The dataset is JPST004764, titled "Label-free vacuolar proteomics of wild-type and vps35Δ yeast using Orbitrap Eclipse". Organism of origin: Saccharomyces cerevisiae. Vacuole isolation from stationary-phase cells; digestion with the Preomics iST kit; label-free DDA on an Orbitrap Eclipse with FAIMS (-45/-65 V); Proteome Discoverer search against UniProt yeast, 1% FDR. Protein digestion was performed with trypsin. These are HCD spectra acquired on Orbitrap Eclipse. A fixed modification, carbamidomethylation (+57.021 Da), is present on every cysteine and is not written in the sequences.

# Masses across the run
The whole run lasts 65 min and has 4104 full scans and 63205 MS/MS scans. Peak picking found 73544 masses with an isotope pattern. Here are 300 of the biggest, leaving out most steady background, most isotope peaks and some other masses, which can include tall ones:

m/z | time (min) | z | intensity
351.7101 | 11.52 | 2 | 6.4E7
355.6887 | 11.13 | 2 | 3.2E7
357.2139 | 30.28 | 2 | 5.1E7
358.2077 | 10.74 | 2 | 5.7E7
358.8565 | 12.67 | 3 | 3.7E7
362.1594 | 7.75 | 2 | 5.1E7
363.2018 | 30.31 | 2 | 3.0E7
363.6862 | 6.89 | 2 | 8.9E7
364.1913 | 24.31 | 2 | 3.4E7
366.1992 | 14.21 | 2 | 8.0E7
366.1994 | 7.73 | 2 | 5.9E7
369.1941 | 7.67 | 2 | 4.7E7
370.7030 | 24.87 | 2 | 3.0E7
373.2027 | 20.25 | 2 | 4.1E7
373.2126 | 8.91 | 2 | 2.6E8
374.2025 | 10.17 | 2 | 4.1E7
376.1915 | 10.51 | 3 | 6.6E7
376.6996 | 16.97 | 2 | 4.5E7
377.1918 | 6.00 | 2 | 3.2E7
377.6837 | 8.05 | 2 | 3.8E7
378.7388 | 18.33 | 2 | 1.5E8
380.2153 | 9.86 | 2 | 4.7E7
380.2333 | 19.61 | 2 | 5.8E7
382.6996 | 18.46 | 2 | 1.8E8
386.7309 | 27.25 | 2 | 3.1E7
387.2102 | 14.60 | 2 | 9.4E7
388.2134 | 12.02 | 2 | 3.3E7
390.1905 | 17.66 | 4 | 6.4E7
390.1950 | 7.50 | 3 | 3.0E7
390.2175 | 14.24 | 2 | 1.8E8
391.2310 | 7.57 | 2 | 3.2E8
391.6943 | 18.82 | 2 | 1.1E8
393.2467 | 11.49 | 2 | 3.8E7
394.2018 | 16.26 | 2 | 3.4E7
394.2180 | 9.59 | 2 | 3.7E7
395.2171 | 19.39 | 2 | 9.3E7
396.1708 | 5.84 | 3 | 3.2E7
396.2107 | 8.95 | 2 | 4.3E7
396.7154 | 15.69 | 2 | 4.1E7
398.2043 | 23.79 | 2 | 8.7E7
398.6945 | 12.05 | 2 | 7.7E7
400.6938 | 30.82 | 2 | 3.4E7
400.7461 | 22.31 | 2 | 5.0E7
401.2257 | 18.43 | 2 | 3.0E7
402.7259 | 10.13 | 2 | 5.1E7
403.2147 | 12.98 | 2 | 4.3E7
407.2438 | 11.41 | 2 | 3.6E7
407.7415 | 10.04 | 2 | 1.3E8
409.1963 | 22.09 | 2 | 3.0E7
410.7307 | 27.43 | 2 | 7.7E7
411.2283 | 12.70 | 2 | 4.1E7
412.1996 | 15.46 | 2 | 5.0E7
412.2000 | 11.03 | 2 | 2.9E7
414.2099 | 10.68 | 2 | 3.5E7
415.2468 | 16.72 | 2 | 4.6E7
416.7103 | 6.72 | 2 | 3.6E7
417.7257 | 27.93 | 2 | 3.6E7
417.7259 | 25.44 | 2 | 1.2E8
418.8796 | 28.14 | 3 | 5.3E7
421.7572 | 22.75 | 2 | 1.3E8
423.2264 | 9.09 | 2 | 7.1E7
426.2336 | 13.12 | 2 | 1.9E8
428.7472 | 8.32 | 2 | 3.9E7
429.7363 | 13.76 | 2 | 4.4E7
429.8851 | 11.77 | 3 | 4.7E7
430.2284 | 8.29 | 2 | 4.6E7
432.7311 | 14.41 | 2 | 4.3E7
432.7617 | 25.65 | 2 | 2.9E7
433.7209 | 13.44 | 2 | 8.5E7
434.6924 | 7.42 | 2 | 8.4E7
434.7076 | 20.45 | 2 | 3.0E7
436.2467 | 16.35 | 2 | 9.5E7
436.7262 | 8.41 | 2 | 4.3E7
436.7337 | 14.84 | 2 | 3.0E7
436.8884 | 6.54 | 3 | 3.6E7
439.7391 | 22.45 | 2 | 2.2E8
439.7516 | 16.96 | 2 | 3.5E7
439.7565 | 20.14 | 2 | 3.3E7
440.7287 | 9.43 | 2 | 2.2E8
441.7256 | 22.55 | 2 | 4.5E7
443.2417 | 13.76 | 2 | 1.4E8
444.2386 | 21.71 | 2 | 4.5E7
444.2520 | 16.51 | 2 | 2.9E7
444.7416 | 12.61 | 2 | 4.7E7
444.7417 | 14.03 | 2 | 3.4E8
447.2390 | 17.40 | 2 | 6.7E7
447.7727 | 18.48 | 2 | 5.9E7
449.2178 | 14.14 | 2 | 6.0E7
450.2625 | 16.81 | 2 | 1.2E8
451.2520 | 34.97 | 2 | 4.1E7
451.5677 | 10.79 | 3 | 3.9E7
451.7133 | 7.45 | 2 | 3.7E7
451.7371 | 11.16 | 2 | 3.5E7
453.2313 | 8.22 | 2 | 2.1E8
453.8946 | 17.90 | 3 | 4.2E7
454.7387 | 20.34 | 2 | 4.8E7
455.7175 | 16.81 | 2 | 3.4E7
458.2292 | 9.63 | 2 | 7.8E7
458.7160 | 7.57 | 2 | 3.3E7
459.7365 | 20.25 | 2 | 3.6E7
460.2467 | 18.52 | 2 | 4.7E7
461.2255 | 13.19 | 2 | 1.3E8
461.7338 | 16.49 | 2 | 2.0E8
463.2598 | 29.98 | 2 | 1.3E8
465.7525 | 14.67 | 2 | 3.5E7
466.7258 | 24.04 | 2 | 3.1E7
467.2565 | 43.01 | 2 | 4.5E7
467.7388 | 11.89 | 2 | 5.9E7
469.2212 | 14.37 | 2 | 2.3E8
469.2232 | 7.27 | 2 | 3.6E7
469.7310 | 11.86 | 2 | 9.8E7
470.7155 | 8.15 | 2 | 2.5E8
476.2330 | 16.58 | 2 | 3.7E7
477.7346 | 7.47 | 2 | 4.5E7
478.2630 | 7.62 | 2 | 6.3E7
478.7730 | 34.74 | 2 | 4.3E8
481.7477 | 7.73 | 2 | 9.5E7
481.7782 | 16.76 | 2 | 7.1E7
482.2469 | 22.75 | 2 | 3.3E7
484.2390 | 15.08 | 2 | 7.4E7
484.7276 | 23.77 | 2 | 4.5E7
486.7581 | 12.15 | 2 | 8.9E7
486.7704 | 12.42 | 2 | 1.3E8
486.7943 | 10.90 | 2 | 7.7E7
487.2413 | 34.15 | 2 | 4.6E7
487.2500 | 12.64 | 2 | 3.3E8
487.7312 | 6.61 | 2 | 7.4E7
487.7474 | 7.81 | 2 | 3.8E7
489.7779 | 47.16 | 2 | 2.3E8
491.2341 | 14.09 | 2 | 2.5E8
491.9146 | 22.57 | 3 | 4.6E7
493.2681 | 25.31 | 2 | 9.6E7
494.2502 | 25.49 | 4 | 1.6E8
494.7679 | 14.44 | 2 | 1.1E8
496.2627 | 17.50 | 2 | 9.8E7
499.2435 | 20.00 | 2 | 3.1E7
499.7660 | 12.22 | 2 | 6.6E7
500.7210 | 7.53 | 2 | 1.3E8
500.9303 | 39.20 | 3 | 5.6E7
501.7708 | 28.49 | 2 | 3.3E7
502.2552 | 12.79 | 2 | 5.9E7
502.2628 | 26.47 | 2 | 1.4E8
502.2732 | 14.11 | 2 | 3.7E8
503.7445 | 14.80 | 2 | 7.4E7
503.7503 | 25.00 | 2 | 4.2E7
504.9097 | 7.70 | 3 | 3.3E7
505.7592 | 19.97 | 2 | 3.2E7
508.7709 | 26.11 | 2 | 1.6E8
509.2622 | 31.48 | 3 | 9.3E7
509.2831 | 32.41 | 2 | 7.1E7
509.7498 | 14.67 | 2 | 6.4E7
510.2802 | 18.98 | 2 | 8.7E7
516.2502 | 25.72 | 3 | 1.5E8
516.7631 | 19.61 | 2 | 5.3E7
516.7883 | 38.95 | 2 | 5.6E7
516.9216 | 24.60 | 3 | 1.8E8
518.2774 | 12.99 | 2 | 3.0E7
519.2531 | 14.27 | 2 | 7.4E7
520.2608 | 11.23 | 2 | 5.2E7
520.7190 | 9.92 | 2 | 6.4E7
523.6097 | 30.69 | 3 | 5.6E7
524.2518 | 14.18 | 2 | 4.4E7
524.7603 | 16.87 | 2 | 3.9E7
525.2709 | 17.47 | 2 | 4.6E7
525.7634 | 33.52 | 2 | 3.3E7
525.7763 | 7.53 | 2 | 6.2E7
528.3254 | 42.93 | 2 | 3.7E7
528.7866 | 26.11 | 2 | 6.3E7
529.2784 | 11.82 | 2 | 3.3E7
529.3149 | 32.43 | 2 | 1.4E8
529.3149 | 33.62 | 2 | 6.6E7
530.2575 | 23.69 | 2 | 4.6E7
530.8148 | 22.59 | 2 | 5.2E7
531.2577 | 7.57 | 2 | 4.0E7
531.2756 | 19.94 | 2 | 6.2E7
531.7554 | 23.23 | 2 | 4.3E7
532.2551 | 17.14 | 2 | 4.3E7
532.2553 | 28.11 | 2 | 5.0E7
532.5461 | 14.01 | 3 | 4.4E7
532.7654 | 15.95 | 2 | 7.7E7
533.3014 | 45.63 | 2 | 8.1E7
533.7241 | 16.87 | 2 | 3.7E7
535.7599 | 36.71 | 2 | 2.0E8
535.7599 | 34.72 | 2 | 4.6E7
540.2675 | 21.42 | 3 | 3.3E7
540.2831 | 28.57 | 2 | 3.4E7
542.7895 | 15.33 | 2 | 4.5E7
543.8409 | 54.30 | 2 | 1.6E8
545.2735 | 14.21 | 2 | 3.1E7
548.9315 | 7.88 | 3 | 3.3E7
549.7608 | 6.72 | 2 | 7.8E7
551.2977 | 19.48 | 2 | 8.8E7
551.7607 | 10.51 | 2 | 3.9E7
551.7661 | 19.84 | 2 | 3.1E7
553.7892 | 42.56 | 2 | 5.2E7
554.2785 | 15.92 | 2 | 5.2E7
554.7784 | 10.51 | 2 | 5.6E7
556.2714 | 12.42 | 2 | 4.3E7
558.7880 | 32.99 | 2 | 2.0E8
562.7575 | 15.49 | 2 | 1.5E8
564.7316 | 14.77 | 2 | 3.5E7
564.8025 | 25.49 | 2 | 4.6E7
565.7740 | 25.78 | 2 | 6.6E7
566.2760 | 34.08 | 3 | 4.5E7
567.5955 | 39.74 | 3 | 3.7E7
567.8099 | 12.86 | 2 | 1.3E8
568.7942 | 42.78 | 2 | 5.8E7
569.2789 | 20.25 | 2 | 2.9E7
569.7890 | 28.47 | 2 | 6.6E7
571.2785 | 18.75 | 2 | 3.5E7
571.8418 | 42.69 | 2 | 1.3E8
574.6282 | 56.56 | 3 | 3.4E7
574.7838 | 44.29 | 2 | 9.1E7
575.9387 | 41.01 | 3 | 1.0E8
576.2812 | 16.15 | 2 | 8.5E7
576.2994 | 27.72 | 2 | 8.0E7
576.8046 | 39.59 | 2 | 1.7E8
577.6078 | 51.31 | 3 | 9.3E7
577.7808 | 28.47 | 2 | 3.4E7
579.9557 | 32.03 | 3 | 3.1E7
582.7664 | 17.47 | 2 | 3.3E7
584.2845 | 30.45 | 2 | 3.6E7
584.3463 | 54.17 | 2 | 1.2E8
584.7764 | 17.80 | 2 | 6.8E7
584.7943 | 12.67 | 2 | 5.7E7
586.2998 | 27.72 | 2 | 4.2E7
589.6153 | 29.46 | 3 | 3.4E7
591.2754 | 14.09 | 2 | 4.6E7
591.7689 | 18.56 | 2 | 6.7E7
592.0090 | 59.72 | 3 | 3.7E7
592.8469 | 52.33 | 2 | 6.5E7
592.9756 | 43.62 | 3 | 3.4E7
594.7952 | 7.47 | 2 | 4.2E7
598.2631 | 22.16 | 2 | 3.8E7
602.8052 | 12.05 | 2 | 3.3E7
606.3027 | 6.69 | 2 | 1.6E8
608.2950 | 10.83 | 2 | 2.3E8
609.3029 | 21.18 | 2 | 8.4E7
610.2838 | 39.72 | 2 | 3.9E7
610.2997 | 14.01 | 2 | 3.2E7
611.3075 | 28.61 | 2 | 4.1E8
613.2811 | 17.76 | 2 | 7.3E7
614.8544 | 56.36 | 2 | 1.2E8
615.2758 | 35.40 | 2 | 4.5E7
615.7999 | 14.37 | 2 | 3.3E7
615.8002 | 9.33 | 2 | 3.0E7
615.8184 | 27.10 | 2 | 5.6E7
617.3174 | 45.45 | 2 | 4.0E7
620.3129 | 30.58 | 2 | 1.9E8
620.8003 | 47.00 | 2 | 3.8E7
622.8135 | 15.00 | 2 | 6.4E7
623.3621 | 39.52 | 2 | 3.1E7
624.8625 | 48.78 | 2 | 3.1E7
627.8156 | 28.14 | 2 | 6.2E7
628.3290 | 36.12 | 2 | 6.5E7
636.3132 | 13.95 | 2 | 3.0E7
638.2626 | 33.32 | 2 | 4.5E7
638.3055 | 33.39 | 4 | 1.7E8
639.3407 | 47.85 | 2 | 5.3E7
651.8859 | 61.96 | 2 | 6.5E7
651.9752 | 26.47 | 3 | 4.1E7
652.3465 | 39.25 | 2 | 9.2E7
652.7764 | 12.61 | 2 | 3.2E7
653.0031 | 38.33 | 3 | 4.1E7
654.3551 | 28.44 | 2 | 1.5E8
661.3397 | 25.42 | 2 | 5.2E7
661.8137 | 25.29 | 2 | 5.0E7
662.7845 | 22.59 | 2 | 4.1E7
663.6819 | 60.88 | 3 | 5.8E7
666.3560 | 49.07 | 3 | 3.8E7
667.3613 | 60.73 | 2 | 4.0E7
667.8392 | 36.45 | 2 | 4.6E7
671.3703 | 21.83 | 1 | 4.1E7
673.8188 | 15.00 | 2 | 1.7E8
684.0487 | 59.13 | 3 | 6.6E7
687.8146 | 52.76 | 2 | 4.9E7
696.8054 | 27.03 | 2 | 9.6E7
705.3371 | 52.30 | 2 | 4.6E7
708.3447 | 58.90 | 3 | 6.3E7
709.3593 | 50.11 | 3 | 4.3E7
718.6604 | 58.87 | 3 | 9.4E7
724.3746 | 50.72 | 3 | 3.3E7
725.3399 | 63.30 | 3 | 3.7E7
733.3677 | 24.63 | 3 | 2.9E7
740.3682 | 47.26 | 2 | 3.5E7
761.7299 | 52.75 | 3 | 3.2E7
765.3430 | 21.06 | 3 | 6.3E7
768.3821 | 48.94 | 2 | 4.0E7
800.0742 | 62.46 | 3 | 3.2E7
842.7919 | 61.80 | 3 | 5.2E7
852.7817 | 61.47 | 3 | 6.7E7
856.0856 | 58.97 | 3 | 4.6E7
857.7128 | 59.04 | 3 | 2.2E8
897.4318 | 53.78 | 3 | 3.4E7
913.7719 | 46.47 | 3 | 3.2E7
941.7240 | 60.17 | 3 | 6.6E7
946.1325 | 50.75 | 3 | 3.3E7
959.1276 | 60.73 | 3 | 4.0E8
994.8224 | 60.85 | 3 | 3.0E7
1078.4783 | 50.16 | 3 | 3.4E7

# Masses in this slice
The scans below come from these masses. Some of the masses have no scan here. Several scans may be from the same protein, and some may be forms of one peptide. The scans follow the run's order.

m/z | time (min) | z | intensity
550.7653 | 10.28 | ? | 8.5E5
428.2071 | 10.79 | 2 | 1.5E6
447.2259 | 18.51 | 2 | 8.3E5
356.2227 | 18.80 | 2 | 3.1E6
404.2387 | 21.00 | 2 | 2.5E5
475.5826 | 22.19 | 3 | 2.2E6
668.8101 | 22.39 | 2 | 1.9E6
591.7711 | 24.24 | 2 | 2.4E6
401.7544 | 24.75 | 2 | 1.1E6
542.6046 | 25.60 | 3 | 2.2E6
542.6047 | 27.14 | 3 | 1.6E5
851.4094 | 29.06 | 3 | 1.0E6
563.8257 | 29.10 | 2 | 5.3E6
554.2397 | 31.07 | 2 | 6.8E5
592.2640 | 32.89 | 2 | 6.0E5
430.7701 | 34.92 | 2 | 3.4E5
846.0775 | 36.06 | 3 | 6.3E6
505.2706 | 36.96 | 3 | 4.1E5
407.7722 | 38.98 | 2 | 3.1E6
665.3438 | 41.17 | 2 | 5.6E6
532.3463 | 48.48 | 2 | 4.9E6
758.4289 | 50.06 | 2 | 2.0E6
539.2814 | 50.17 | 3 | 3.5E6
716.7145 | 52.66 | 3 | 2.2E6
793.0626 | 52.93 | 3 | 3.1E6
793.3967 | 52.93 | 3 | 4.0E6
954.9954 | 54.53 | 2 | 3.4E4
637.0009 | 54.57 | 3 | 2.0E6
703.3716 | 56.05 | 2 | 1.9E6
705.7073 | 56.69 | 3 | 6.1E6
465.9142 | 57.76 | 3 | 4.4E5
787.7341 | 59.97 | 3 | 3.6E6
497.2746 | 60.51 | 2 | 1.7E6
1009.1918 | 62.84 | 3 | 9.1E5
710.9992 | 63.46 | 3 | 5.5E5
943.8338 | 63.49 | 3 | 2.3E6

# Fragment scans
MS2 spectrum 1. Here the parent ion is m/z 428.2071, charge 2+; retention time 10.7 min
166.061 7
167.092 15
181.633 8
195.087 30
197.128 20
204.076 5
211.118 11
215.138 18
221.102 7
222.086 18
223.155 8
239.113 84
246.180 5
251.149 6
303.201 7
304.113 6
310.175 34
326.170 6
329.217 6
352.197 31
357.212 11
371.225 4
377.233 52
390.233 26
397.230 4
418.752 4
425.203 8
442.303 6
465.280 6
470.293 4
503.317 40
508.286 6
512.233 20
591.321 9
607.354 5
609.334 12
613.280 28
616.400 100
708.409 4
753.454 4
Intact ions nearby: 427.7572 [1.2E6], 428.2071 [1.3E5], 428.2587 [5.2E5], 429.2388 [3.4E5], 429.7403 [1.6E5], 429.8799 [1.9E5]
Interpreted peaks: y2 +YK 310.175, y3 +D 425.203, y4 +S 512.233, y5 +T 613.280, b3-H2O 326.170, a2 215.138
Putative IDs:
1) ELTSDYK [99%]
Source protein: Serine/threonine-protein kinase TOR1 (TOR1, P35169)
Likely interfering peptide: THILSGVK (2+, m/z 427.76): b2 239.113, y2 246.180, y3 303.201, b3 352.197, y4 390.233, b4 465.280, y5 503.317, b6 609.334, y6 616.400

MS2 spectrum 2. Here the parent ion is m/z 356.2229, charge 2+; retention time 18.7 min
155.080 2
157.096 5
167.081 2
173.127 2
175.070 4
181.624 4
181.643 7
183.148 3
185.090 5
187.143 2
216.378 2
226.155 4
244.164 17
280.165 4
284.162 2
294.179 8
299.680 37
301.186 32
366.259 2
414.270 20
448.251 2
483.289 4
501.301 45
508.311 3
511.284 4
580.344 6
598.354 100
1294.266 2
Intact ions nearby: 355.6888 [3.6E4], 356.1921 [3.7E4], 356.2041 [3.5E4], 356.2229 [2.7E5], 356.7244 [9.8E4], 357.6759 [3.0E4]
Interpreted peaks: y2 +PK 244.164, y3 +G 301.186, y4 +L 414.270, y5 +S 501.301, y6 +P 598.354, y6++ 299.680, y2-H2O 226.155, y3-NH3 284.162, y5-H2O 483.289, y6-H2O 580.344, b3-H2O 280.165, a2 183.148, int(GP) 155.080, int(PS-CO) 157.096, int(PS-H2O) 167.081, int(PS) 185.090
Putative IDs:
1) IPSLGPK [99%]
Source protein: Serine/threonine-protein kinase TOR1 (TOR1, P35169)

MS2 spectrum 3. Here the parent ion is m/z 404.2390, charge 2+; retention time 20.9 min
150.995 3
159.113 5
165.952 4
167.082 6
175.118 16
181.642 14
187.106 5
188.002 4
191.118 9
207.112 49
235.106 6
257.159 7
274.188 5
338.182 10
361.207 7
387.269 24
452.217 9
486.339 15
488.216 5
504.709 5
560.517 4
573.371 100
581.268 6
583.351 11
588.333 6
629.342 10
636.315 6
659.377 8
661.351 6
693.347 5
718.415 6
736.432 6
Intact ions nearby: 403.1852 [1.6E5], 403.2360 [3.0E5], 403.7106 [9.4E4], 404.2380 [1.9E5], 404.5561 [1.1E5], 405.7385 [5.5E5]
Interpreted peaks: y1 +R 175.118, y2 +V 274.188, y3 +I 387.269, y4 +V 486.339, y5 +S 573.371, y6 +Y 736.432, b2 +AY 235.106, y2-NH3 257.159, y6-H2O 718.415, a2 207.112, int(SV-CO) 159.113, int(SV) 187.106
Putative IDs:
1) AYSVIVR [99%]
Source protein: Serine/threonine-protein kinase TOR1 (TOR1, P35169)

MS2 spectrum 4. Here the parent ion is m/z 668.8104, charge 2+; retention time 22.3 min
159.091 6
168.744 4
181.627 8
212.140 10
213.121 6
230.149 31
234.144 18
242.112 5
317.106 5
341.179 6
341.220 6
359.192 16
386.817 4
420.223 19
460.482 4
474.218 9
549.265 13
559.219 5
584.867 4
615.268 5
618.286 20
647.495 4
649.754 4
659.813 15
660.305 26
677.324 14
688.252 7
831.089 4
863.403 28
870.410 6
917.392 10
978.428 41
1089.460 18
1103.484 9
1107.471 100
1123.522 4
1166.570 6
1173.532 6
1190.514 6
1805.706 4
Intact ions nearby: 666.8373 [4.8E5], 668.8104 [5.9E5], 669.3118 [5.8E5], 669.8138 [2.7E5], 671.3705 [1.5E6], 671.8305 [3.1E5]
Interpreted peaks: y2 +SK 234.144, y3 +W 420.223, y4 +E 549.265, y5 +Q 677.324, y6 +W 863.403, y7 +D 978.428, y8 +E 1107.471, y9++ +K 618.286, b2 +TK 230.149, b3 +E 359.192, b4 +D 474.218, b7 +WQE 917.392, b8 +W 1103.484, b9 +S 1190.514, y8-H2O 1089.460, b2-H2O 212.140, b2-NH3 213.121, b3-H2O 341.179, immonium W 159.091
Putative IDs:
1) TKEDWQEWSK [99%]
Source protein: Serine/threonine-protein kinase TOR1 (TOR1, P35169)

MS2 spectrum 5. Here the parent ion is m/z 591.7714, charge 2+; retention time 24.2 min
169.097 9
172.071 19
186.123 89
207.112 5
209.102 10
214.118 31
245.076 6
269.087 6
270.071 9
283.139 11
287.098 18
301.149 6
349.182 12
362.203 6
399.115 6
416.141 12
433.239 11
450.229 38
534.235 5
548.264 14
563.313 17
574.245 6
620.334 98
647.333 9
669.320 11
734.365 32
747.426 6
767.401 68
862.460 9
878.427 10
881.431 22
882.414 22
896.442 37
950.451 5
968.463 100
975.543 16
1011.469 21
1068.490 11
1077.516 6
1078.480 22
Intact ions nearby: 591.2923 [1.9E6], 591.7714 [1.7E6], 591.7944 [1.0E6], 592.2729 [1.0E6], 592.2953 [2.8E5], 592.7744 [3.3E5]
Interpreted peaks: y3 +SSR 349.182, y4 +T 450.229, y5 +L 563.313, y6 +G 620.334, y7 +F 767.401, y8 +E 896.442, y9 +D 1011.469, y10 +G 1068.490, b2 +NG 172.071, b3 +D 287.098, b4 +E 416.141, y8-H2O 878.427, b3-H2O 269.087, b3-NH3 270.071, b4-NH3 399.115, int(DE) 245.076
Putative IDs:
1) NGDEFGLTSSR [99%]
Source protein: Serine/threonine-protein kinase TOR1 (TOR1, P35169)
Likely interfering peptide: NVSFSVDAQSK (2+, m/z 591.29): b2 214.118, b3 301.149, y3 362.203, y4 433.239, y5 548.264, y6 647.333, y7 734.365, y8 881.431, y9 968.463

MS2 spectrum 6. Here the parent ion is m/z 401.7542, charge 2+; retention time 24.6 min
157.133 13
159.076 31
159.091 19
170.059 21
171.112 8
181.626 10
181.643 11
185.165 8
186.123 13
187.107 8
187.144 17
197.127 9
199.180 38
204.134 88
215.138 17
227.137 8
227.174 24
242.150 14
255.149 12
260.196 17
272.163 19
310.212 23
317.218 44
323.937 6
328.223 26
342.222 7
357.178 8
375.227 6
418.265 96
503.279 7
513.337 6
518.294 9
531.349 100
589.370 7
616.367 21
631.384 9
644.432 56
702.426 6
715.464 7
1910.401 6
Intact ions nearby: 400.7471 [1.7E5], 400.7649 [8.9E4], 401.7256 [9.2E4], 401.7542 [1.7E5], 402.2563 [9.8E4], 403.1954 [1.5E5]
Interpreted peaks: y2 +GK 204.134, y3 +I 317.218, y4 +T 418.265, y5 +I 531.349, y6 +I 644.432, y7 +A 715.464, b2 +SA 159.076, b3 +I 272.163, y2-H2O 186.123, y2-NH3 187.107, y5-H2O 513.337, int(IG) 171.112, int(IT-CO) 187.144, int(IT-H2O) 197.127, int(II-CO) 199.180, int(IT) 215.138, int(II) 227.174, int(IIT-H2O) 310.212, int(IIT) 328.223
Putative IDs:
1) SAIITIGK [99%]
Source protein: Serine/threonine-protein kinase TOR1 (TOR1, P35169)

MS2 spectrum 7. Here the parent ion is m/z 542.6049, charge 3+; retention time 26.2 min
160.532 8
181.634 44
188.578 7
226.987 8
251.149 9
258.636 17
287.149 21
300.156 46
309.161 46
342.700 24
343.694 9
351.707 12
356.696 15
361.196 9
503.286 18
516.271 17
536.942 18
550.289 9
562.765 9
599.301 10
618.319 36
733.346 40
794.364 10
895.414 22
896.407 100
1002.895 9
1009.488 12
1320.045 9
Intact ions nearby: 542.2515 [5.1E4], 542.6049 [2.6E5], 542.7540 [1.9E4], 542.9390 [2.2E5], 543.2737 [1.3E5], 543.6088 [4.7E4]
Interpreted peaks: y4 503.286, y5 +D 618.319, y6 +D 733.346, y7 +Y 896.407, y8 +I 1009.488, b2 +HI 251.149, b4 +QH 516.271, b4++ 258.636, b5++ +T 309.161, b3-H2O 361.196, b5-H2O 599.301, b5-H2O++ 300.156, b6-H2O++ 356.696
Putative IDs:
1) HIQHTIYDDLTNR [99%]
Source protein: Serine/threonine-protein kinase TOR1 (TOR1, P35169)

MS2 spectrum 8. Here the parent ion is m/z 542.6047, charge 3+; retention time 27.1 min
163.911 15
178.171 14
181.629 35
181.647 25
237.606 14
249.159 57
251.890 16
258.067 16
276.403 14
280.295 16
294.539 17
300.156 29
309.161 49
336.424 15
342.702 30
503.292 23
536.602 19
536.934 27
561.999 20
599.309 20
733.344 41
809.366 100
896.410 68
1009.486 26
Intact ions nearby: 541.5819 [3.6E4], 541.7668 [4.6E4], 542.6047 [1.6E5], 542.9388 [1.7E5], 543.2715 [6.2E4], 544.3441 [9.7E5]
The same precursor as scan 7. Recurring here: scan 7's b5++, y4, y6, y7 and y8.
Interpreted peaks: y4 503.292, y6 +DD 733.344, y7 +Y 896.410, y8 +I 1009.486, b5++ 309.161, b5-H2O 599.309, b5-H2O++ 300.156, prec-H2O+++ 536.602, prec-NH3+++ 536.934
Putative IDs:
1) HIQHTIYDDLTNR [90%]
Source protein: Serine/threonine-protein kinase TOR1 (TOR1, P35169)

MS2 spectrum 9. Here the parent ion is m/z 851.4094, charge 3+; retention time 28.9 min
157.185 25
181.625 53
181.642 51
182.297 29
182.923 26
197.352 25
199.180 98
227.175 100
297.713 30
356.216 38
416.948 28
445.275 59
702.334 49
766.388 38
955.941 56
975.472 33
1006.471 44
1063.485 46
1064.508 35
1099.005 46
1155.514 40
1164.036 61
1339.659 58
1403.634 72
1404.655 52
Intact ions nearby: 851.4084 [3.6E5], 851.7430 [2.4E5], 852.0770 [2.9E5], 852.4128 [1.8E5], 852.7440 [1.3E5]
Interpreted peaks: y5 445.275, y14 1403.634, y14++ 702.334, y18++ 955.941, y19++ +T 1006.471, y20++ +N 1063.485, y21++ +A 1099.005, b2 +IL 227.175, b3 +E 356.216, a2 199.180
Putative IDs:
1) ILEANTTDYKPAEQM(ox)EAADAGVAK [90%]
Source protein: Serine/threonine-protein kinase TOR1 (TOR1, P35169)

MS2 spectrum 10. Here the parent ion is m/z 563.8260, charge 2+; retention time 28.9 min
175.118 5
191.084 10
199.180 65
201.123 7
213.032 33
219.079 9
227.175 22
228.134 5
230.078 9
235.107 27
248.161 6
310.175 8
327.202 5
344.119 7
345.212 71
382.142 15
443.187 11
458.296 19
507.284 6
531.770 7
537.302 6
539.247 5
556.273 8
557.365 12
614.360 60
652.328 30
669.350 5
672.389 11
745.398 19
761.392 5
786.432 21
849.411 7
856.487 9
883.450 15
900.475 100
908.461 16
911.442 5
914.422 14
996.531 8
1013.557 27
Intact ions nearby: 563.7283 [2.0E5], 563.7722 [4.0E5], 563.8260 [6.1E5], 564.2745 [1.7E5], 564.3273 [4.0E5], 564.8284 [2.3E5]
Interpreted peaks: y2 +TK 248.161, y3 +P 345.212, y4 +L 458.296, y5 +V 557.365, y6 +D 672.389, y7 +N 786.432, y8 +N 900.475, y9 +L 1013.557, y9++ 507.284, b2 +IL 227.175, b6 669.350, y3-H2O 327.202, y8-NH3 883.450, y9-NH3 996.531, b6-NH3 652.328, a2 199.180, int(LN) 228.134, int(ND) 230.078, int(NND) 344.119, int(NNDV) 443.187
Putative IDs:
1) ILNNDVLPTK [99%]
Source protein: Serine/threonine-protein kinase TOR1 (TOR1, P35169)
Likely interfering peptide: M(ox)AYMPTQLR (2+, m/z 563.77): y1 175.118, b2 219.079, b3 382.142, y5 614.360, y6 745.398, y7 908.461

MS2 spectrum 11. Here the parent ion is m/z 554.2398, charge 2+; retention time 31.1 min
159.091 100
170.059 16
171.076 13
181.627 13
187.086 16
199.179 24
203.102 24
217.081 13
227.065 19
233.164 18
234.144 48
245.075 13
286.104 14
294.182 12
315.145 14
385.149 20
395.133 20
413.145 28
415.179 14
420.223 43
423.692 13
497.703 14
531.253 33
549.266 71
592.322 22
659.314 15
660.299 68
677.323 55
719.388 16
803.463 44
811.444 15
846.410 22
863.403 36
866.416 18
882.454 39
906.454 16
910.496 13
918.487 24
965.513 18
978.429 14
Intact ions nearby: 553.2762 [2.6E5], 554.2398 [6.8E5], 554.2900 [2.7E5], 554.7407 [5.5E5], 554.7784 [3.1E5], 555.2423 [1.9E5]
Relative to scan 4, this peptide measures about 229.14 Da lighter. The peaks in common include scan 4's y2, y3, y4, y5, y6 and y7. Moved by the same mass: scan 4's b4 to 245.075 (b2 here).
Interpreted peaks: y2 +SK 234.144, y3 +W 420.223, y4 +E 549.266, y5 +Q 677.323, y6 +W 863.403, y7 +D 978.429, b2 +ED 245.075, y4-H2O 531.253, y5-H2O 659.314, y5-NH3 660.299, y6-NH3++ 423.692, b2-H2O 227.065, b3-H2O 413.145, a2 217.081, int(WQ) 315.145, immonium W 159.091
Putative IDs:
1) EDWQEWSK [99%]
Source protein: Serine/threonine-protein kinase TOR1 (TOR1, P35169)

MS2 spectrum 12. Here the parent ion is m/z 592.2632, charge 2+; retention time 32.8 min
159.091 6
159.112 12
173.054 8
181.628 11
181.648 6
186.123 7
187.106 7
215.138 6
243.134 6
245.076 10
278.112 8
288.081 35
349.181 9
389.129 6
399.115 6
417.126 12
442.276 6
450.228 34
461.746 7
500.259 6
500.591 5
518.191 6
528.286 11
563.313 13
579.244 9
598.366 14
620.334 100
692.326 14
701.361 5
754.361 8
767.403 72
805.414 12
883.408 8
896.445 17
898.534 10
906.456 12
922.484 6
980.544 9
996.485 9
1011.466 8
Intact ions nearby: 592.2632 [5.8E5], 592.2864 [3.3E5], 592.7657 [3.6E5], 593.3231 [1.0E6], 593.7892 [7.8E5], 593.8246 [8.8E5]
Against scan 5, this peptide measures about 0.98 Da heavier. Shared peaks include scan 5's y3, y4, y5, y6, y7, y8 and y9. Moved by the same mass: that scan's b2 to 173.054, b3 to 288.081, b4 to 417.126.
Interpreted peaks: y3 +SSR 349.181, y4 +T 450.228, y5 +L 563.313, y6 +G 620.334, y7 +F 767.403, y8 +E 896.445, y9 +D 1011.466, b2 +N(deam)G 173.054, b3 +D 288.081, b4 +E 417.126, b4-H2O 399.115, a4 389.129, int(LT) 215.138, int(DE) 245.076
Putative IDs:
1) N(deam)GDEFGLTSSR [98%]
Source protein: Serine/threonine-protein kinase TOR1 (TOR1, P35169)

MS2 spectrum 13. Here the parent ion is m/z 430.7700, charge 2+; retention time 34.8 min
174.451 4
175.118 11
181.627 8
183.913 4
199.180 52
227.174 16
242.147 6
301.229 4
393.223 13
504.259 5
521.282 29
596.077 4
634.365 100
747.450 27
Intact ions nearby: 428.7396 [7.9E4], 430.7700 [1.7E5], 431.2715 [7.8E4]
Interpreted peaks: y1 +R 175.118, y3 +AF 393.223, y4 +Q 521.282, y5 +I 634.365, y6 +I 747.450, b2 +II 227.174, y4-NH3 504.259, a2 199.180, int(IQ) 242.147
Putative IDs:
1) IIIQAFR [99%]
Source protein: Serine/threonine-protein kinase TOR1 (TOR1, P35169)

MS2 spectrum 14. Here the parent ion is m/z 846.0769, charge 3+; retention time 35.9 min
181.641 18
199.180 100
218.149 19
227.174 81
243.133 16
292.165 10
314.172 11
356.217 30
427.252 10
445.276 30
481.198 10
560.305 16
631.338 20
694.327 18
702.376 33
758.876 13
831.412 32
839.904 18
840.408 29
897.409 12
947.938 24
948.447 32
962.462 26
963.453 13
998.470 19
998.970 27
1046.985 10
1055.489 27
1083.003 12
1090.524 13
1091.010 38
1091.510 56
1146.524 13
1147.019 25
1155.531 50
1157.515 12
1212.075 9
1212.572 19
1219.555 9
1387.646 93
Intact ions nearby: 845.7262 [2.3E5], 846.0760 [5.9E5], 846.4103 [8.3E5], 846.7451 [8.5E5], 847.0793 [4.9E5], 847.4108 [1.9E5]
Relative to scan 9, the neutral mass is about 16.00 Da lighter. Recurring here: scan 9's b2, b3 and y5. Shifted by that mass, divided by the ion's charge: scan 9's y14 to 1387.646, y14++ to 694.327, y18++ to 947.938, y19++ to 998.470, y20++ to 1055.489.
Interpreted peaks: y2 +AK 218.149, y5 +AGV 445.276, y6 +D 560.305, y7 +A 631.338, y8 +A 702.376, y9 +E 831.412, y10 +M 962.462, y11 +Q 1090.524, y12 +E 1219.555, y14 +PA 1387.646, y14++ 694.327, y16++ +YK 839.904, y17++ +D 897.409, y18++ +T 947.938, y19++ +T 998.470, y20++ +N 1055.489, y21++ +A 1091.010, y22++ +E 1155.531, y23++ +L 1212.075, b2 +IL 227.174, b3 +E 356.217, b4 +A 427.252, y20-NH3++ 1046.985, y22-H2O++ 1146.524, y22-NH3++ 1147.019, a2 199.180, prec-NH3+++ 840.408, int(LE) 243.133, int(YK) 292.165, int(LEA) 314.172, y18++ iso1 948.447, y19++ iso1 998.970, y21++ iso1 1091.510, y23++ iso1 1212.572
Putative IDs:
1) ILEANTTDYKPAEQMEAADAGVAK [99%]
Source protein: Serine/threonine-protein kinase TOR1 (TOR1, P35169)

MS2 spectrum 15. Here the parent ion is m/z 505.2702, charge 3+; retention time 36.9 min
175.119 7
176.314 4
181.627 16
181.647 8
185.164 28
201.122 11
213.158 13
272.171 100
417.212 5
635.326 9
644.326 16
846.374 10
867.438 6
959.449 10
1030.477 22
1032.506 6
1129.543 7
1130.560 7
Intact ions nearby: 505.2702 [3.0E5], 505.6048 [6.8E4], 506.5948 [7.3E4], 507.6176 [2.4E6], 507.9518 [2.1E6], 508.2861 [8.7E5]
Interpreted peaks: y1 +R 175.119, y2 +P 272.171, y7 867.438, y8 +Y 1030.477, b2 +IV 213.158, a2 185.164, int(LS) 201.122
Putative IDs:
1) IVALSYIEHTDPR [90%]
Source protein: Serine/threonine-protein kinase TOR1 (TOR1, P35169)

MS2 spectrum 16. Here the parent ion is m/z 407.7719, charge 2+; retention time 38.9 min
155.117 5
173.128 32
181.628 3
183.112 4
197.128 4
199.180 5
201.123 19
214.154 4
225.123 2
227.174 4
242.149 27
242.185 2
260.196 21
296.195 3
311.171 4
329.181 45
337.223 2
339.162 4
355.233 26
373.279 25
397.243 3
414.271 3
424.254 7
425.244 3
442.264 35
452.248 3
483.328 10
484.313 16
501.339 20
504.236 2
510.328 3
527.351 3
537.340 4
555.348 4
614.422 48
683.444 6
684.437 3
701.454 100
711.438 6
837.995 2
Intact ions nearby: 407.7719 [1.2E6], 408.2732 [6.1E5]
Interpreted peaks: y2 +LK 260.196, y3 +L 373.279, y4 +Q 501.339, y5 +I 614.422, y6 +S 701.454, b2 +LS 201.123, b4 +IQ 442.264, b5 +L 555.348, y2-H2O 242.185, y4-H2O 483.328, y4-NH3 484.313, y6-H2O 683.444, b2-H2O 183.112, b3-H2O 296.195, b4-H2O 424.254, b5-H2O 537.340, a2 173.128, a4 414.271, a5 527.351, int(LL-CO) 199.180, int(IQ-CO) 214.154, int(LL) 227.174, int(IQ) 242.149, int(SIQ-H2O) 311.171, int(SIQ) 329.181, int(IQL) 355.233
Putative IDs:
1) LSIQLLK [99%]
Source protein: Serine/threonine-protein kinase TOR1 (TOR1, P35169) (or a close relative)

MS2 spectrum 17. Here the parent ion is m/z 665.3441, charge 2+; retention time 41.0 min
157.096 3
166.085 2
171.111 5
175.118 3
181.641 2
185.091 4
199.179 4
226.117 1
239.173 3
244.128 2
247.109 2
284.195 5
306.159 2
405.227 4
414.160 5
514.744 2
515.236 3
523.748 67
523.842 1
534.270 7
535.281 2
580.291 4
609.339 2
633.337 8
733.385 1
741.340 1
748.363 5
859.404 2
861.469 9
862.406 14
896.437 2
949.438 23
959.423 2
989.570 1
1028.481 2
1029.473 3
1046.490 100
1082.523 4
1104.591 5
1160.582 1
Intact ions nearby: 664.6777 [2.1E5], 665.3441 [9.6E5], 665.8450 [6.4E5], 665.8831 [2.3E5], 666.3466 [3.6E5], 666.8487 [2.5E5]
Interpreted peaks: y1 +R 175.118, y2 +M 306.159, y3 +V 405.227, y4 +E 534.270, y5 +V 633.337, y6 +D 748.363, y7 +N 862.406, y8 +S 949.438, y9 +P 1046.490, y9++ 523.748, y10++ +I 580.291, b2 +GL 171.111, b3 +I 284.195, y9-H2O 1028.481, y9-NH3 1029.473, y9-H2O++ 514.744, y9-NH3++ 515.236, int(PS-CO) 157.096, int(PS) 185.091, int(PSND) 414.160
Putative IDs:
1) GLIPSNDVEVMR [99%]
Source protein: Serine/threonine-protein kinase TOR1 (TOR1, P35169)

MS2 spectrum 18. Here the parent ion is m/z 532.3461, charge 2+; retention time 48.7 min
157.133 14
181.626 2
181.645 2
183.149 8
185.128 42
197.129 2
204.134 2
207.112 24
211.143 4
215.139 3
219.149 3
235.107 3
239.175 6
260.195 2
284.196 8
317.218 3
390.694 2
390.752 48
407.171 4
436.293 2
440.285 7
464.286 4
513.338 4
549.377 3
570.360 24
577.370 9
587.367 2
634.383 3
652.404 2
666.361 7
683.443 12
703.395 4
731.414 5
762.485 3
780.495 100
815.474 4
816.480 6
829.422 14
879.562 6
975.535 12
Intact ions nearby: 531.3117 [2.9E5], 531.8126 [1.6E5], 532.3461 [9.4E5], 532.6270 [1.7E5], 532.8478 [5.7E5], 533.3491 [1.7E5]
Interpreted peaks: y2 +GK 204.134, y3 +L 317.218, y5 +PV 513.338, y6 +G 570.360, y7 +L 683.443, y8 +P 780.495, y8++ 390.752, y9 +V 879.562, y9++ 440.285, b2 +LA 185.128, b3 +V 284.196, a2 157.133, int(PL-CO) 183.149, int(VP) 197.129, int(PL) 211.143, int(PLGPV) 464.286, int(PLGPVL) 577.370
Putative IDs:
1) LAVPLGPVLGK [99%]
Source protein: Serine/threonine-protein kinase TOR1 (TOR1, P35169)

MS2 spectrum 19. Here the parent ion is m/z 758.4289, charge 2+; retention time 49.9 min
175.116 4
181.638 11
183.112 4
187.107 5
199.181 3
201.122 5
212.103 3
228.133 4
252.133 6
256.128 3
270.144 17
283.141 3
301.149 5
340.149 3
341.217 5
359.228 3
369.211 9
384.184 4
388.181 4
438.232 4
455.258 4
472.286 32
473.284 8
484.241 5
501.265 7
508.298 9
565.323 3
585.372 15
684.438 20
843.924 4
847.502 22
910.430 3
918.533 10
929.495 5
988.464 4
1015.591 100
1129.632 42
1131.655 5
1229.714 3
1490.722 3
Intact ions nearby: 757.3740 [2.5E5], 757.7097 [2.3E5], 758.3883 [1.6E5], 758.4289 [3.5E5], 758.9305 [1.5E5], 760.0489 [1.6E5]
Interpreted peaks: y1 +R 175.116, y4 +PSI 472.286, y5 +I 585.372, y6 +V 684.438, y7 +Y 847.502, y8 +A 918.533, y9 +P 1015.591, y9++ 508.298, y10 +N 1129.632, y10++ 565.323, b2 +LS 201.122, b5 +SVN 501.265, y4-NH3 455.258, b2-H2O 183.112, b3-H2O 270.144, b4-H2O 369.211, b5-NH3 484.241, int(SV) 187.107, int(NP) 212.103, int(NPA) 283.141, int(SVN) 301.149, int(SSVN) 388.181
Putative IDs:
1) LSSVNPAYVIPSIR [99%]
Source protein: Serine/threonine-protein kinase TOR1 (TOR1, P35169)

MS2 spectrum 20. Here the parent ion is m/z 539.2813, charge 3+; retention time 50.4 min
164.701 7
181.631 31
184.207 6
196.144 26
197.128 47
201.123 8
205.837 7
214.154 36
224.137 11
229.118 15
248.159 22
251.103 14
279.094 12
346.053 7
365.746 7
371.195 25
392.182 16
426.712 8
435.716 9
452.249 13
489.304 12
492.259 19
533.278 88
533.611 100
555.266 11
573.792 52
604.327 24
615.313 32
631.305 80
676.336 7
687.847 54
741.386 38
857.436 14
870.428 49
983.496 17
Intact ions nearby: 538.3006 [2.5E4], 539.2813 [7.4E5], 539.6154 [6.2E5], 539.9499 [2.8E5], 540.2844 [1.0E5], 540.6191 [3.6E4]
Interpreted peaks: y2 +TK 248.159, y4 +LQ 489.304, y5 +D 604.327, y6 +H 741.386, y6++ 371.195, y7 +E 870.428, y7++ 435.716, y8++ +I 492.259, y9++ +Y 573.792, y10++ +D 631.305, y11++ +L 687.847, y7-H2O++ 426.712, b2-H2O 224.137, b4-H2O 452.249, b5-H2O 615.313, b7-H2O 857.436, b9-H2O++ 555.266, a2 214.154, prec-H2O+++ 533.278, int(LD-CO) 201.123, int(LD) 229.118, int(DY-CO) 251.103, int(DY) 279.094, int(LDY) 392.182, prec-H2O+++ iso1 533.611
Putative IDs:
1) QILDYIEHDLQTK [99%]
Source protein: Serine/threonine-protein kinase TOR1 (TOR1, P35169)

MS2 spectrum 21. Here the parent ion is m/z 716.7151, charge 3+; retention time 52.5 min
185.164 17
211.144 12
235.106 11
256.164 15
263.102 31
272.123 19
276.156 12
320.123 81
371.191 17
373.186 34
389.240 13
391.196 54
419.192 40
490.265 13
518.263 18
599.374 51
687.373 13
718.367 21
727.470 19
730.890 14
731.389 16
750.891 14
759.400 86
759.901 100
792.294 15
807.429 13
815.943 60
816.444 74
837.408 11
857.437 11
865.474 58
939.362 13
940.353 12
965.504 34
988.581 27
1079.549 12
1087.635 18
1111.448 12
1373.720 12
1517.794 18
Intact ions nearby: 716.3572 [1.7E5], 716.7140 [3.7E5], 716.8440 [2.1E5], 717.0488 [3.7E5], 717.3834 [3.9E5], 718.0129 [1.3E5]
Interpreted peaks: y2 +EK 276.156, y3 +L 389.240, y5 +PI 599.374, y6 +K 727.470, y8 +NF 988.581, y12++ 687.373, y13++ +S 730.890, y14 +G 1517.794, y14++ 759.400, y15++ +I 815.943, y16++ +V 865.474, b2 +FD 263.102, b3 +G 320.123, b4 +V 419.192, b5 +V 518.263, y14-NH3++ 750.891, y15-NH3++ 807.429, a2 235.106, a4 391.196, a5 490.265, int(PI) 211.144, int(GVV) 256.164, int(DGV) 272.123, int(DGVV) 371.191, y13++ iso1 731.389, y14++ iso1 759.901, y15++ iso1 816.444
Putative IDs:
1) FDGVVIGSNGDVNFKPILEK [99%]
Source protein: Serine/threonine-protein kinase TOR1 (TOR1, P35169)

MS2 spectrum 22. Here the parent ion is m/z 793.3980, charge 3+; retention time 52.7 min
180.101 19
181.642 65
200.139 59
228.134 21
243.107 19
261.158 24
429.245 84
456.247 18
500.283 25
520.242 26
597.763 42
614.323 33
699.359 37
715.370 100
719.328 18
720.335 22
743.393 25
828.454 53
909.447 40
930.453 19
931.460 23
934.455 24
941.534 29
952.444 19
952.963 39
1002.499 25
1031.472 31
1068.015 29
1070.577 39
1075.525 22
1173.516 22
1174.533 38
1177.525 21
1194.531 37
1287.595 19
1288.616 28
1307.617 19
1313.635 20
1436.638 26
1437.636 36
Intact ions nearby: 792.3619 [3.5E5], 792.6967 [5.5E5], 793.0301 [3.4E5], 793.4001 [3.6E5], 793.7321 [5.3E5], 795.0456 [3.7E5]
Interpreted peaks: y2 +NK 261.158, y4 +PA 429.245, y5 +A 500.283, y6 +N 614.323, y7 +T 715.370, y8 +L 828.454, y9 +I 941.534, y10 +E 1070.577, b8 1031.472, b9 +Y 1194.531, b9++ 597.763, b10 +L 1307.617, b11 +E 1436.638, y16-H2O++ 909.447, b15-H2O++ 930.453, int(NYLE) 520.242, b11 iso1 1437.636
Putative IDs:
1) YLHQIM(ox)DNYLEILTNAPANK at M+1 [99%]
Source protein: Serine/threonine-protein kinase TOR1 (TOR1, P35169)

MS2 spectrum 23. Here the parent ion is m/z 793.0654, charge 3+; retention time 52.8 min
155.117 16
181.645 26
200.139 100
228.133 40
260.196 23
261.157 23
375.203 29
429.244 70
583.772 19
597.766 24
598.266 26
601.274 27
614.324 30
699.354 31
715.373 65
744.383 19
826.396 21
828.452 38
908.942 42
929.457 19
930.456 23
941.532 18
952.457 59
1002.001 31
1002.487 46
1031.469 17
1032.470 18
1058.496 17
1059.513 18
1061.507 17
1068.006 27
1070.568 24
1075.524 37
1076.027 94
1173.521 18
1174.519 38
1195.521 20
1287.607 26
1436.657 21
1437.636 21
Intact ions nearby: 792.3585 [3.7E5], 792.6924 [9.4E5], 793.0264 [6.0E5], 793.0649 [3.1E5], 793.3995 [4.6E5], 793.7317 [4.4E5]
Interpreted peaks: y2 +NK 261.157, y4 +PA 429.244, y6 +NA 614.324, y7 +T 715.373, y8 +L 828.452, y9 +I 941.532, y10 +E 1070.568, b8 1031.469, b9++ +Y 597.766, b11 +LE 1436.657, b15-H2O++ 930.456, b9++ iso1 598.266, b8 iso1 1032.470
Putative IDs:
1) YLHQIM(ox)DNYLEILTNAPANK [90%]
Source protein: Serine/threonine-protein kinase TOR1 (TOR1, P35169)

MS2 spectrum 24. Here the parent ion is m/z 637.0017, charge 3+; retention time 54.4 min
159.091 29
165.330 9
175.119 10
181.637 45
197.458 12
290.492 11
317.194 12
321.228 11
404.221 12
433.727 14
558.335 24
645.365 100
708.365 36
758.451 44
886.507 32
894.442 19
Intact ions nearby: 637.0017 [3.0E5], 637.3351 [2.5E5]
Interpreted peaks: y1 +R 175.119, y3 +AA 317.194, y5 +QL 558.335, y6 +S 645.365, y7 +L 758.451, y8 +Q 886.507, b7 708.365, b8 +W 894.442, immonium W 159.091
Putative IDs:
1) SLHALGEWEQLSQLAAR [99%]
Source protein: Serine/threonine-protein kinase TOR1 (TOR1, P35169)

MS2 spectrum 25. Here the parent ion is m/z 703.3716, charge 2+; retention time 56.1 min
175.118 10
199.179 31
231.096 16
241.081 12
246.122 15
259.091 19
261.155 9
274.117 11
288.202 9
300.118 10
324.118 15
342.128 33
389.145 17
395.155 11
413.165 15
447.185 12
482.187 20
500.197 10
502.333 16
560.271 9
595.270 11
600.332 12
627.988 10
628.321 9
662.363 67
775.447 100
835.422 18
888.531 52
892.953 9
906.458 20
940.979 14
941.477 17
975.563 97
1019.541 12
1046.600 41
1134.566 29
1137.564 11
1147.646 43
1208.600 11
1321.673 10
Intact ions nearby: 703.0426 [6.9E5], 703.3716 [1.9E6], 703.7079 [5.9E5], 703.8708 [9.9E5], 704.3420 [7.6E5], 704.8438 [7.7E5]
Interpreted peaks: y1 +R 175.118, y2 +I 288.202, y4 +TL 502.333, y5 +C 662.363, y6 +L 775.447, y7 +L 888.531, y8 +S 975.563, y9 +A 1046.600, y10 +T 1147.646, b2 +EE 259.091, b2-H2O 241.081, b3-H2O 342.128, b4-H2O 413.165, b5-H2O 500.197, a2 231.096
Putative IDs:
1) EETASLLCTLIR [99%]
Source protein: Serine/threonine-protein kinase TOR1 (TOR1, P35169)
Likely interfering peptide: SWDLAMDEVLTK (2+, m/z 704.34): b2 274.117, b3 389.145, y7 835.422, y8 906.458, y9 1019.541, y10 1134.566

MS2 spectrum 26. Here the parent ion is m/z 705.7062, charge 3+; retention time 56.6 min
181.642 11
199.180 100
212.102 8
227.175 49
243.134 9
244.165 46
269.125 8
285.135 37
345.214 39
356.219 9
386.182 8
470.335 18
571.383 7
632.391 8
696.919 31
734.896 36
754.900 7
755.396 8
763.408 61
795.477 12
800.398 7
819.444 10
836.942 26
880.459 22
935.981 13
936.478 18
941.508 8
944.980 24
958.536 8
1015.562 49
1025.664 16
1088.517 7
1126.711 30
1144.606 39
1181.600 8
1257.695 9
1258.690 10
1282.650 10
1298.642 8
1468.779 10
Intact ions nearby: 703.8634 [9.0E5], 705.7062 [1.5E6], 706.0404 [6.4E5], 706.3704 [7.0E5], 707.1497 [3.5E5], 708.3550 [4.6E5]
Interpreted peaks: y2 +PK 244.165, y3 +T 345.214, y5 +LI 571.383, y7 +SH 795.477, y8 +Y 958.536, y9 +G 1015.562, y10 +E 1144.606, y11 +L 1257.695, y13 +PN 1468.779, y13++ 734.896, y14++ +G 763.408, y15++ +F 836.942, y16++ +S 880.459, y17++ +E 944.980, b2 +LL 227.175, b3 +E 356.219, b17++ 936.478, y8-NH3 941.508, y14-NH3++ 754.900, y17-H2O++ 935.981, a2 199.180, int(PN) 212.102, int(LE) 243.134, int(GPN) 269.125, y14-NH3++ iso1 755.396, y11 iso1 1258.690
Putative IDs:
1) LLESFGPNLEGYSHLITPK [99%]
Source protein: Serine/threonine-protein kinase TOR1 (TOR1, P35169)
Likely interfering peptide: FHTIESLLPLIK (2+, m/z 705.92): b2 285.135, b3 386.182, y4 470.335, y9 1025.664, y10 1126.711

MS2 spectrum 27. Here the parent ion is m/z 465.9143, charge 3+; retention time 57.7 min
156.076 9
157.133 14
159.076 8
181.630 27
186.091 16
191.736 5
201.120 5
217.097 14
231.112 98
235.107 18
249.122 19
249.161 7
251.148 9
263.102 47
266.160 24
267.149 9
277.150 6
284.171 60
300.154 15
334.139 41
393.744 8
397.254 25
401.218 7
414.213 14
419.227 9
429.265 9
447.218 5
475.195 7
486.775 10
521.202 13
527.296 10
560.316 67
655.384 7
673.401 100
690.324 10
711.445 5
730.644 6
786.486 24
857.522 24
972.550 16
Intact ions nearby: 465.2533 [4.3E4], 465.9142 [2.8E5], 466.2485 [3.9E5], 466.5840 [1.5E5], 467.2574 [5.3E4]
Interpreted peaks: y2 +HK 284.171, y3 +L 397.254, y4 +Y 560.316, y5 +L 673.401, y6 +I 786.486, y6++ 393.744, y7 +A 857.522, y7++ 429.265, y8 +D 972.550, y8++ 486.775, y2-H2O 266.160, b4-H2O 521.202, a2 249.122, int(FD-CO) 235.107, int(LH) 251.148, int(FD) 263.102, int(DAI) 300.154, int(FDA) 334.139, int(YLH) 414.213, int(LYLH) 527.296
Putative IDs:
1) EFFDAILYLHK [99%]
Source protein: Serine/threonine-protein kinase TOR1 (TOR1, P35169)

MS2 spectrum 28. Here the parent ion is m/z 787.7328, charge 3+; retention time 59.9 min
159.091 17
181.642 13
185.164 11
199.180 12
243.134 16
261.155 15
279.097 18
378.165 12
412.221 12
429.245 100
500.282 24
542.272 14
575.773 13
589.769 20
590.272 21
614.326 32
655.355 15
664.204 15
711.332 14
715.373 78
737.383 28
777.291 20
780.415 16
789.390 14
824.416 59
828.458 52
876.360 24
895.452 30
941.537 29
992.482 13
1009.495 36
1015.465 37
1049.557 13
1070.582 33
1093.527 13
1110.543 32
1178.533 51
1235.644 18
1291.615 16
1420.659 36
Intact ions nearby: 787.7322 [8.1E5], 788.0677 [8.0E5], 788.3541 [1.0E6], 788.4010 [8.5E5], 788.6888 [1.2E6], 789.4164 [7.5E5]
Against scan 23, the neutral mass is about 16.00 Da lighter. Recurring here: scan 23's y2, y4, y6, y7, y8, y9 and y10. Moved by the same mass, divided by the ion's charge: that scan's b8 to 1015.465, b9++ to 589.769, b11 to 1420.659.
Interpreted peaks: y2 +NK 261.155, y4 +PA 429.245, y5 +A 500.282, y6 +N 614.326, y7 +T 715.373, y8 +L 828.458, y9 +I 941.537, y10 +E 1070.582, b4 542.272, b5 +I 655.355, b8 +MDN 1015.465, b9 +Y 1178.533, b9++ 589.769, b10 +L 1291.615, b11 +E 1420.659, y4-NH3 412.221, int(LE) 243.134, b9++ iso1 590.272
Putative IDs:
1) YLHQIMDNYLEILTNAPANK [99%]
Source protein: Serine/threonine-protein kinase TOR1 (TOR1, P35169)

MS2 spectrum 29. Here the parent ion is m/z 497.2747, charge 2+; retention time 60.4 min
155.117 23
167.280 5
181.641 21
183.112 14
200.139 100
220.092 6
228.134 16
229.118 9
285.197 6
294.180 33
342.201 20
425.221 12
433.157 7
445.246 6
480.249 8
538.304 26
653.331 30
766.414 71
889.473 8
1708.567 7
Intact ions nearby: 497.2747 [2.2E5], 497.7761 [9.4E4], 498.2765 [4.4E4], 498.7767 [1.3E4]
Interpreted peaks: y2 +FK 294.180, y3 +M 425.221, y4 +L 538.304, y5 +D 653.331, y6 +L 766.414, b2 +NI 228.134, a2 200.139, int(LD) 229.118, int(ILD) 342.201
Putative IDs:
1) NILDLMFK [99%]
Source protein: Serine/threonine-protein kinase TOR1 (TOR1, P35169)

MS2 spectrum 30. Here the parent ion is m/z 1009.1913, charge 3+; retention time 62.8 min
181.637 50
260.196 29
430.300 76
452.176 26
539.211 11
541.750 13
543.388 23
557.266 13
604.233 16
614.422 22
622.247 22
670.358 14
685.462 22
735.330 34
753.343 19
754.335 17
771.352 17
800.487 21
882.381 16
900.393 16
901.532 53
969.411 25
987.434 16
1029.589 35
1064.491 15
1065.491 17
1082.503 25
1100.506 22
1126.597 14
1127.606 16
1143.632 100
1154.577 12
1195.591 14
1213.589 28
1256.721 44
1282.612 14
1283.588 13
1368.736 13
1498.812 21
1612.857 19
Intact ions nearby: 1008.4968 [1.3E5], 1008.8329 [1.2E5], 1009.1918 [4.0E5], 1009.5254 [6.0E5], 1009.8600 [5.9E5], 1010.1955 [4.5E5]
Interpreted peaks: y2 +LK 260.196, y4 +GI 430.300, y5 +I 543.388, y6 +A 614.422, y7 +A 685.462, y8 +D 800.487, y9 +T 901.532, y10 +Q 1029.589, y11 +N 1143.632, y12 +L 1256.721, y14 +NQ 1498.812, y15 +N 1612.857, b7 771.352, b8 +E 900.393, b9 +S 987.434, b10 +L 1100.506, b11 +I 1213.589, y11-NH3 1126.597, b4-H2O 452.176, b5-H2O 539.211, b7-H2O 753.343, b7-NH3 754.335, b8-H2O 882.381, b9-H2O 969.411, b10-H2O 1082.503, b11-H2O 1195.591, b12-H2O 1282.612, b12-NH3 1283.588, y11-NH3 iso1 1127.606
Putative IDs:
1) EPENSTIESLISINNQLNQTDAAIGILK [99%]
Source protein: Serine/threonine-protein kinase TOR1 (TOR1, P35169)

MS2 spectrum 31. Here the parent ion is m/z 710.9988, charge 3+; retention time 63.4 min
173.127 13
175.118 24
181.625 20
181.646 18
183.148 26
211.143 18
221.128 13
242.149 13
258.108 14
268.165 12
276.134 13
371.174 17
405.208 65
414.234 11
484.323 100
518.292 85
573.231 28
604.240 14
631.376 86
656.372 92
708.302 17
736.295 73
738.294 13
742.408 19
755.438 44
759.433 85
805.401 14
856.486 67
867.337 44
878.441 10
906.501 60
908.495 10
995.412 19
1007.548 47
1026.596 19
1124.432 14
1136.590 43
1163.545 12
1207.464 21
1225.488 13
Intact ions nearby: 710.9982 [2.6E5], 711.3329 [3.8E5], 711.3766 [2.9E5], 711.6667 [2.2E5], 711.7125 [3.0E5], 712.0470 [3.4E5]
Interpreted peaks: y1 +R 175.118, y3 +TE 405.208, y4 +L 518.292, y5 +I 631.376, y6 +Q 759.433, y7 +F 906.501, y8 +T 1007.548, y9 +E 1136.590, b3 +CPL 371.174, b5 +SD 573.231, b6 +Y 736.295, b7 +M 867.337, b9 +QE 1124.432, b10 +T 1225.488, y6-NH3 742.408, b10-H2O 1207.464, a6 708.302, int(PL-CO) 183.148, int(PL) 211.143, int(QI) 242.149, int(QE) 258.108, int(FQ) 276.134
Putative IDs:
1) CPLSDYMQETFQILTER [99%]
Source protein: Serine/threonine-protein kinase TOR1 (TOR1, P35169)

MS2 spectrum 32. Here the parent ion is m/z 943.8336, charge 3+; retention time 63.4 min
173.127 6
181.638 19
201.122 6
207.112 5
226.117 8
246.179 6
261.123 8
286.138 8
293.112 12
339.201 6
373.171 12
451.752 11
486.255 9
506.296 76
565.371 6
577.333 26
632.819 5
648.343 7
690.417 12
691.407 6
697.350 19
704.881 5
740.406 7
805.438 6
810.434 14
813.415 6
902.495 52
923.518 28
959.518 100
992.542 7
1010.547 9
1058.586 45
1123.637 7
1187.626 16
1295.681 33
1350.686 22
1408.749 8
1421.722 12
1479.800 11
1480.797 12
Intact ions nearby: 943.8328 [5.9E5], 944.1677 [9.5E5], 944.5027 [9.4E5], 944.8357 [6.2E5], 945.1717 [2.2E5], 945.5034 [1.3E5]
Interpreted peaks: y2 +VK 246.179, y4 +PY 506.296, y5 +A 577.333, y6 +I 690.417, y7 +D 805.438, y8 +P 902.495, y8++ 451.752, y9 +G 959.518, y10 +V 1058.586, y11 +E 1187.626, y12 +Y 1350.686, y13 +A 1421.722, b6 697.350, b7 +L 810.434, b8 +I 923.518, b9 +S 1010.547, b10 +I 1123.637, b12 +GD 1295.681, b12++ 648.343, b13++ +I 704.881, b14 +A 1479.800, b14++ 740.406, b9-H2O 992.542, b15-NH3++ 813.415, int(IS-CO) 173.127, int(IS) 201.122, int(PQ) 226.117, int(PY) 261.123, int(IGD) 286.138, int(YE) 293.112, int(PQI) 339.201, int(SIGD) 373.171, int(PQILI) 565.371, b14 iso1 1480.797
Putative IDs:
1) DDKPQILISIGDIAYEVGPDIAPYVK [99%]
Source protein: Serine/threonine-protein kinase TOR1 (TOR1, P35169)

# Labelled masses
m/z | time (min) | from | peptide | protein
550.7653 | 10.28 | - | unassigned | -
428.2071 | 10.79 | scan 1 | ELTSDYK | TOR1
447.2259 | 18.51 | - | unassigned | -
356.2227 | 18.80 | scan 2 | IPSLGPK | TOR1
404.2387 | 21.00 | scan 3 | AYSVIVR | TOR1
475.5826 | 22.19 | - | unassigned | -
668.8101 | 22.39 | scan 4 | TKEDWQEWSK | TOR1
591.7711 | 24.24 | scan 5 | NGDEFGLTSSR | TOR1
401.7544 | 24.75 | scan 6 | SAIITIGK | TOR1
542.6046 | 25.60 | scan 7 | HIQHTIYDDLTNR | TOR1
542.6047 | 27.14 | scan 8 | HIQHTIYDDLTNR | TOR1
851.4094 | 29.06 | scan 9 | ILEANTTDYKPAEQM(ox)EAADAGVAK | TOR1
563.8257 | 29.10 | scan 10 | ILNNDVLPTK | TOR1
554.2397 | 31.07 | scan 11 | EDWQEWSK | TOR1
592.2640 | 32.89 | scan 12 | N(deam)GDEFGLTSSR | TOR1
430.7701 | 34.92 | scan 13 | IIIQAFR | TOR1
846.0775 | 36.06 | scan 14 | ILEANTTDYKPAEQMEAADAGVAK | TOR1
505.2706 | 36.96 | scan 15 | IVALSYIEHTDPR | TOR1
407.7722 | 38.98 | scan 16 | LSIQLLK | TOR1 (or a close relative)
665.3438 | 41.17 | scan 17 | GLIPSNDVEVMR | TOR1
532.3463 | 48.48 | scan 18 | LAVPLGPVLGK | TOR1
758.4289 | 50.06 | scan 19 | LSSVNPAYVIPSIR | TOR1
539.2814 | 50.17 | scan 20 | QILDYIEHDLQTK | TOR1
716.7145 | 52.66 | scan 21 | FDGVVIGSNGDVNFKPILEK | TOR1
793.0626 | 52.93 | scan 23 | YLHQIM(ox)DNYLEILTNAPANK | TOR1
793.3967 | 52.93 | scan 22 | YLHQIM(ox)DNYLEILTNAPANK at M+1 | TOR1
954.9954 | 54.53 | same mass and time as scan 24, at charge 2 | SLHALGEWEQLSQLAAR | TOR1
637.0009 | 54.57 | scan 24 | SLHALGEWEQLSQLAAR | TOR1
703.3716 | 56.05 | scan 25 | EETASLLCTLIR | TOR1
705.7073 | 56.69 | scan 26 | LLESFGPNLEGYSHLITPK | TOR1
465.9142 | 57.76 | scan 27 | EFFDAILYLHK | TOR1
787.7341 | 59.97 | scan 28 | YLHQIMDNYLEILTNAPANK | TOR1
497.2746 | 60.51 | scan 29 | NILDLMFK | TOR1
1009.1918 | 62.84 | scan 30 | EPENSTIESLISINNQLNQTDAAIGILK | TOR1
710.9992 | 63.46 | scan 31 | CPLSDYMQETFQILTER | TOR1
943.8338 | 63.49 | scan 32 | DDKPQILISIGDIAYEVGPDIAPYVK | TOR1

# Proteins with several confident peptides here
- Scans 1, 2, 3, 4, 5, 6, 7, 8, 9, 10, 11, 12, 13, 14, 15, 16, 17, 18, 19, 20, 21, 22, 23, 24, 25, 26, 27, 28, 29, 30, 31 and 32: 27 peptides of Serine/threonine-protein kinase TOR1 (TOR1, P35169). These scans cover residues 46-76, 80-86, 168-179, 378-397, 403-441, 459-469, 474-505, 564-570, 587-599, 695-708, 728-739, 1060-1078, 1093-1100, 1164-1210, 1229-1238, 1240-1246, 1356-1383, 1431-1447, 1492-1502 and 1534-1540 of its 2470 residues. 1 of the peptides could also come from a close relative.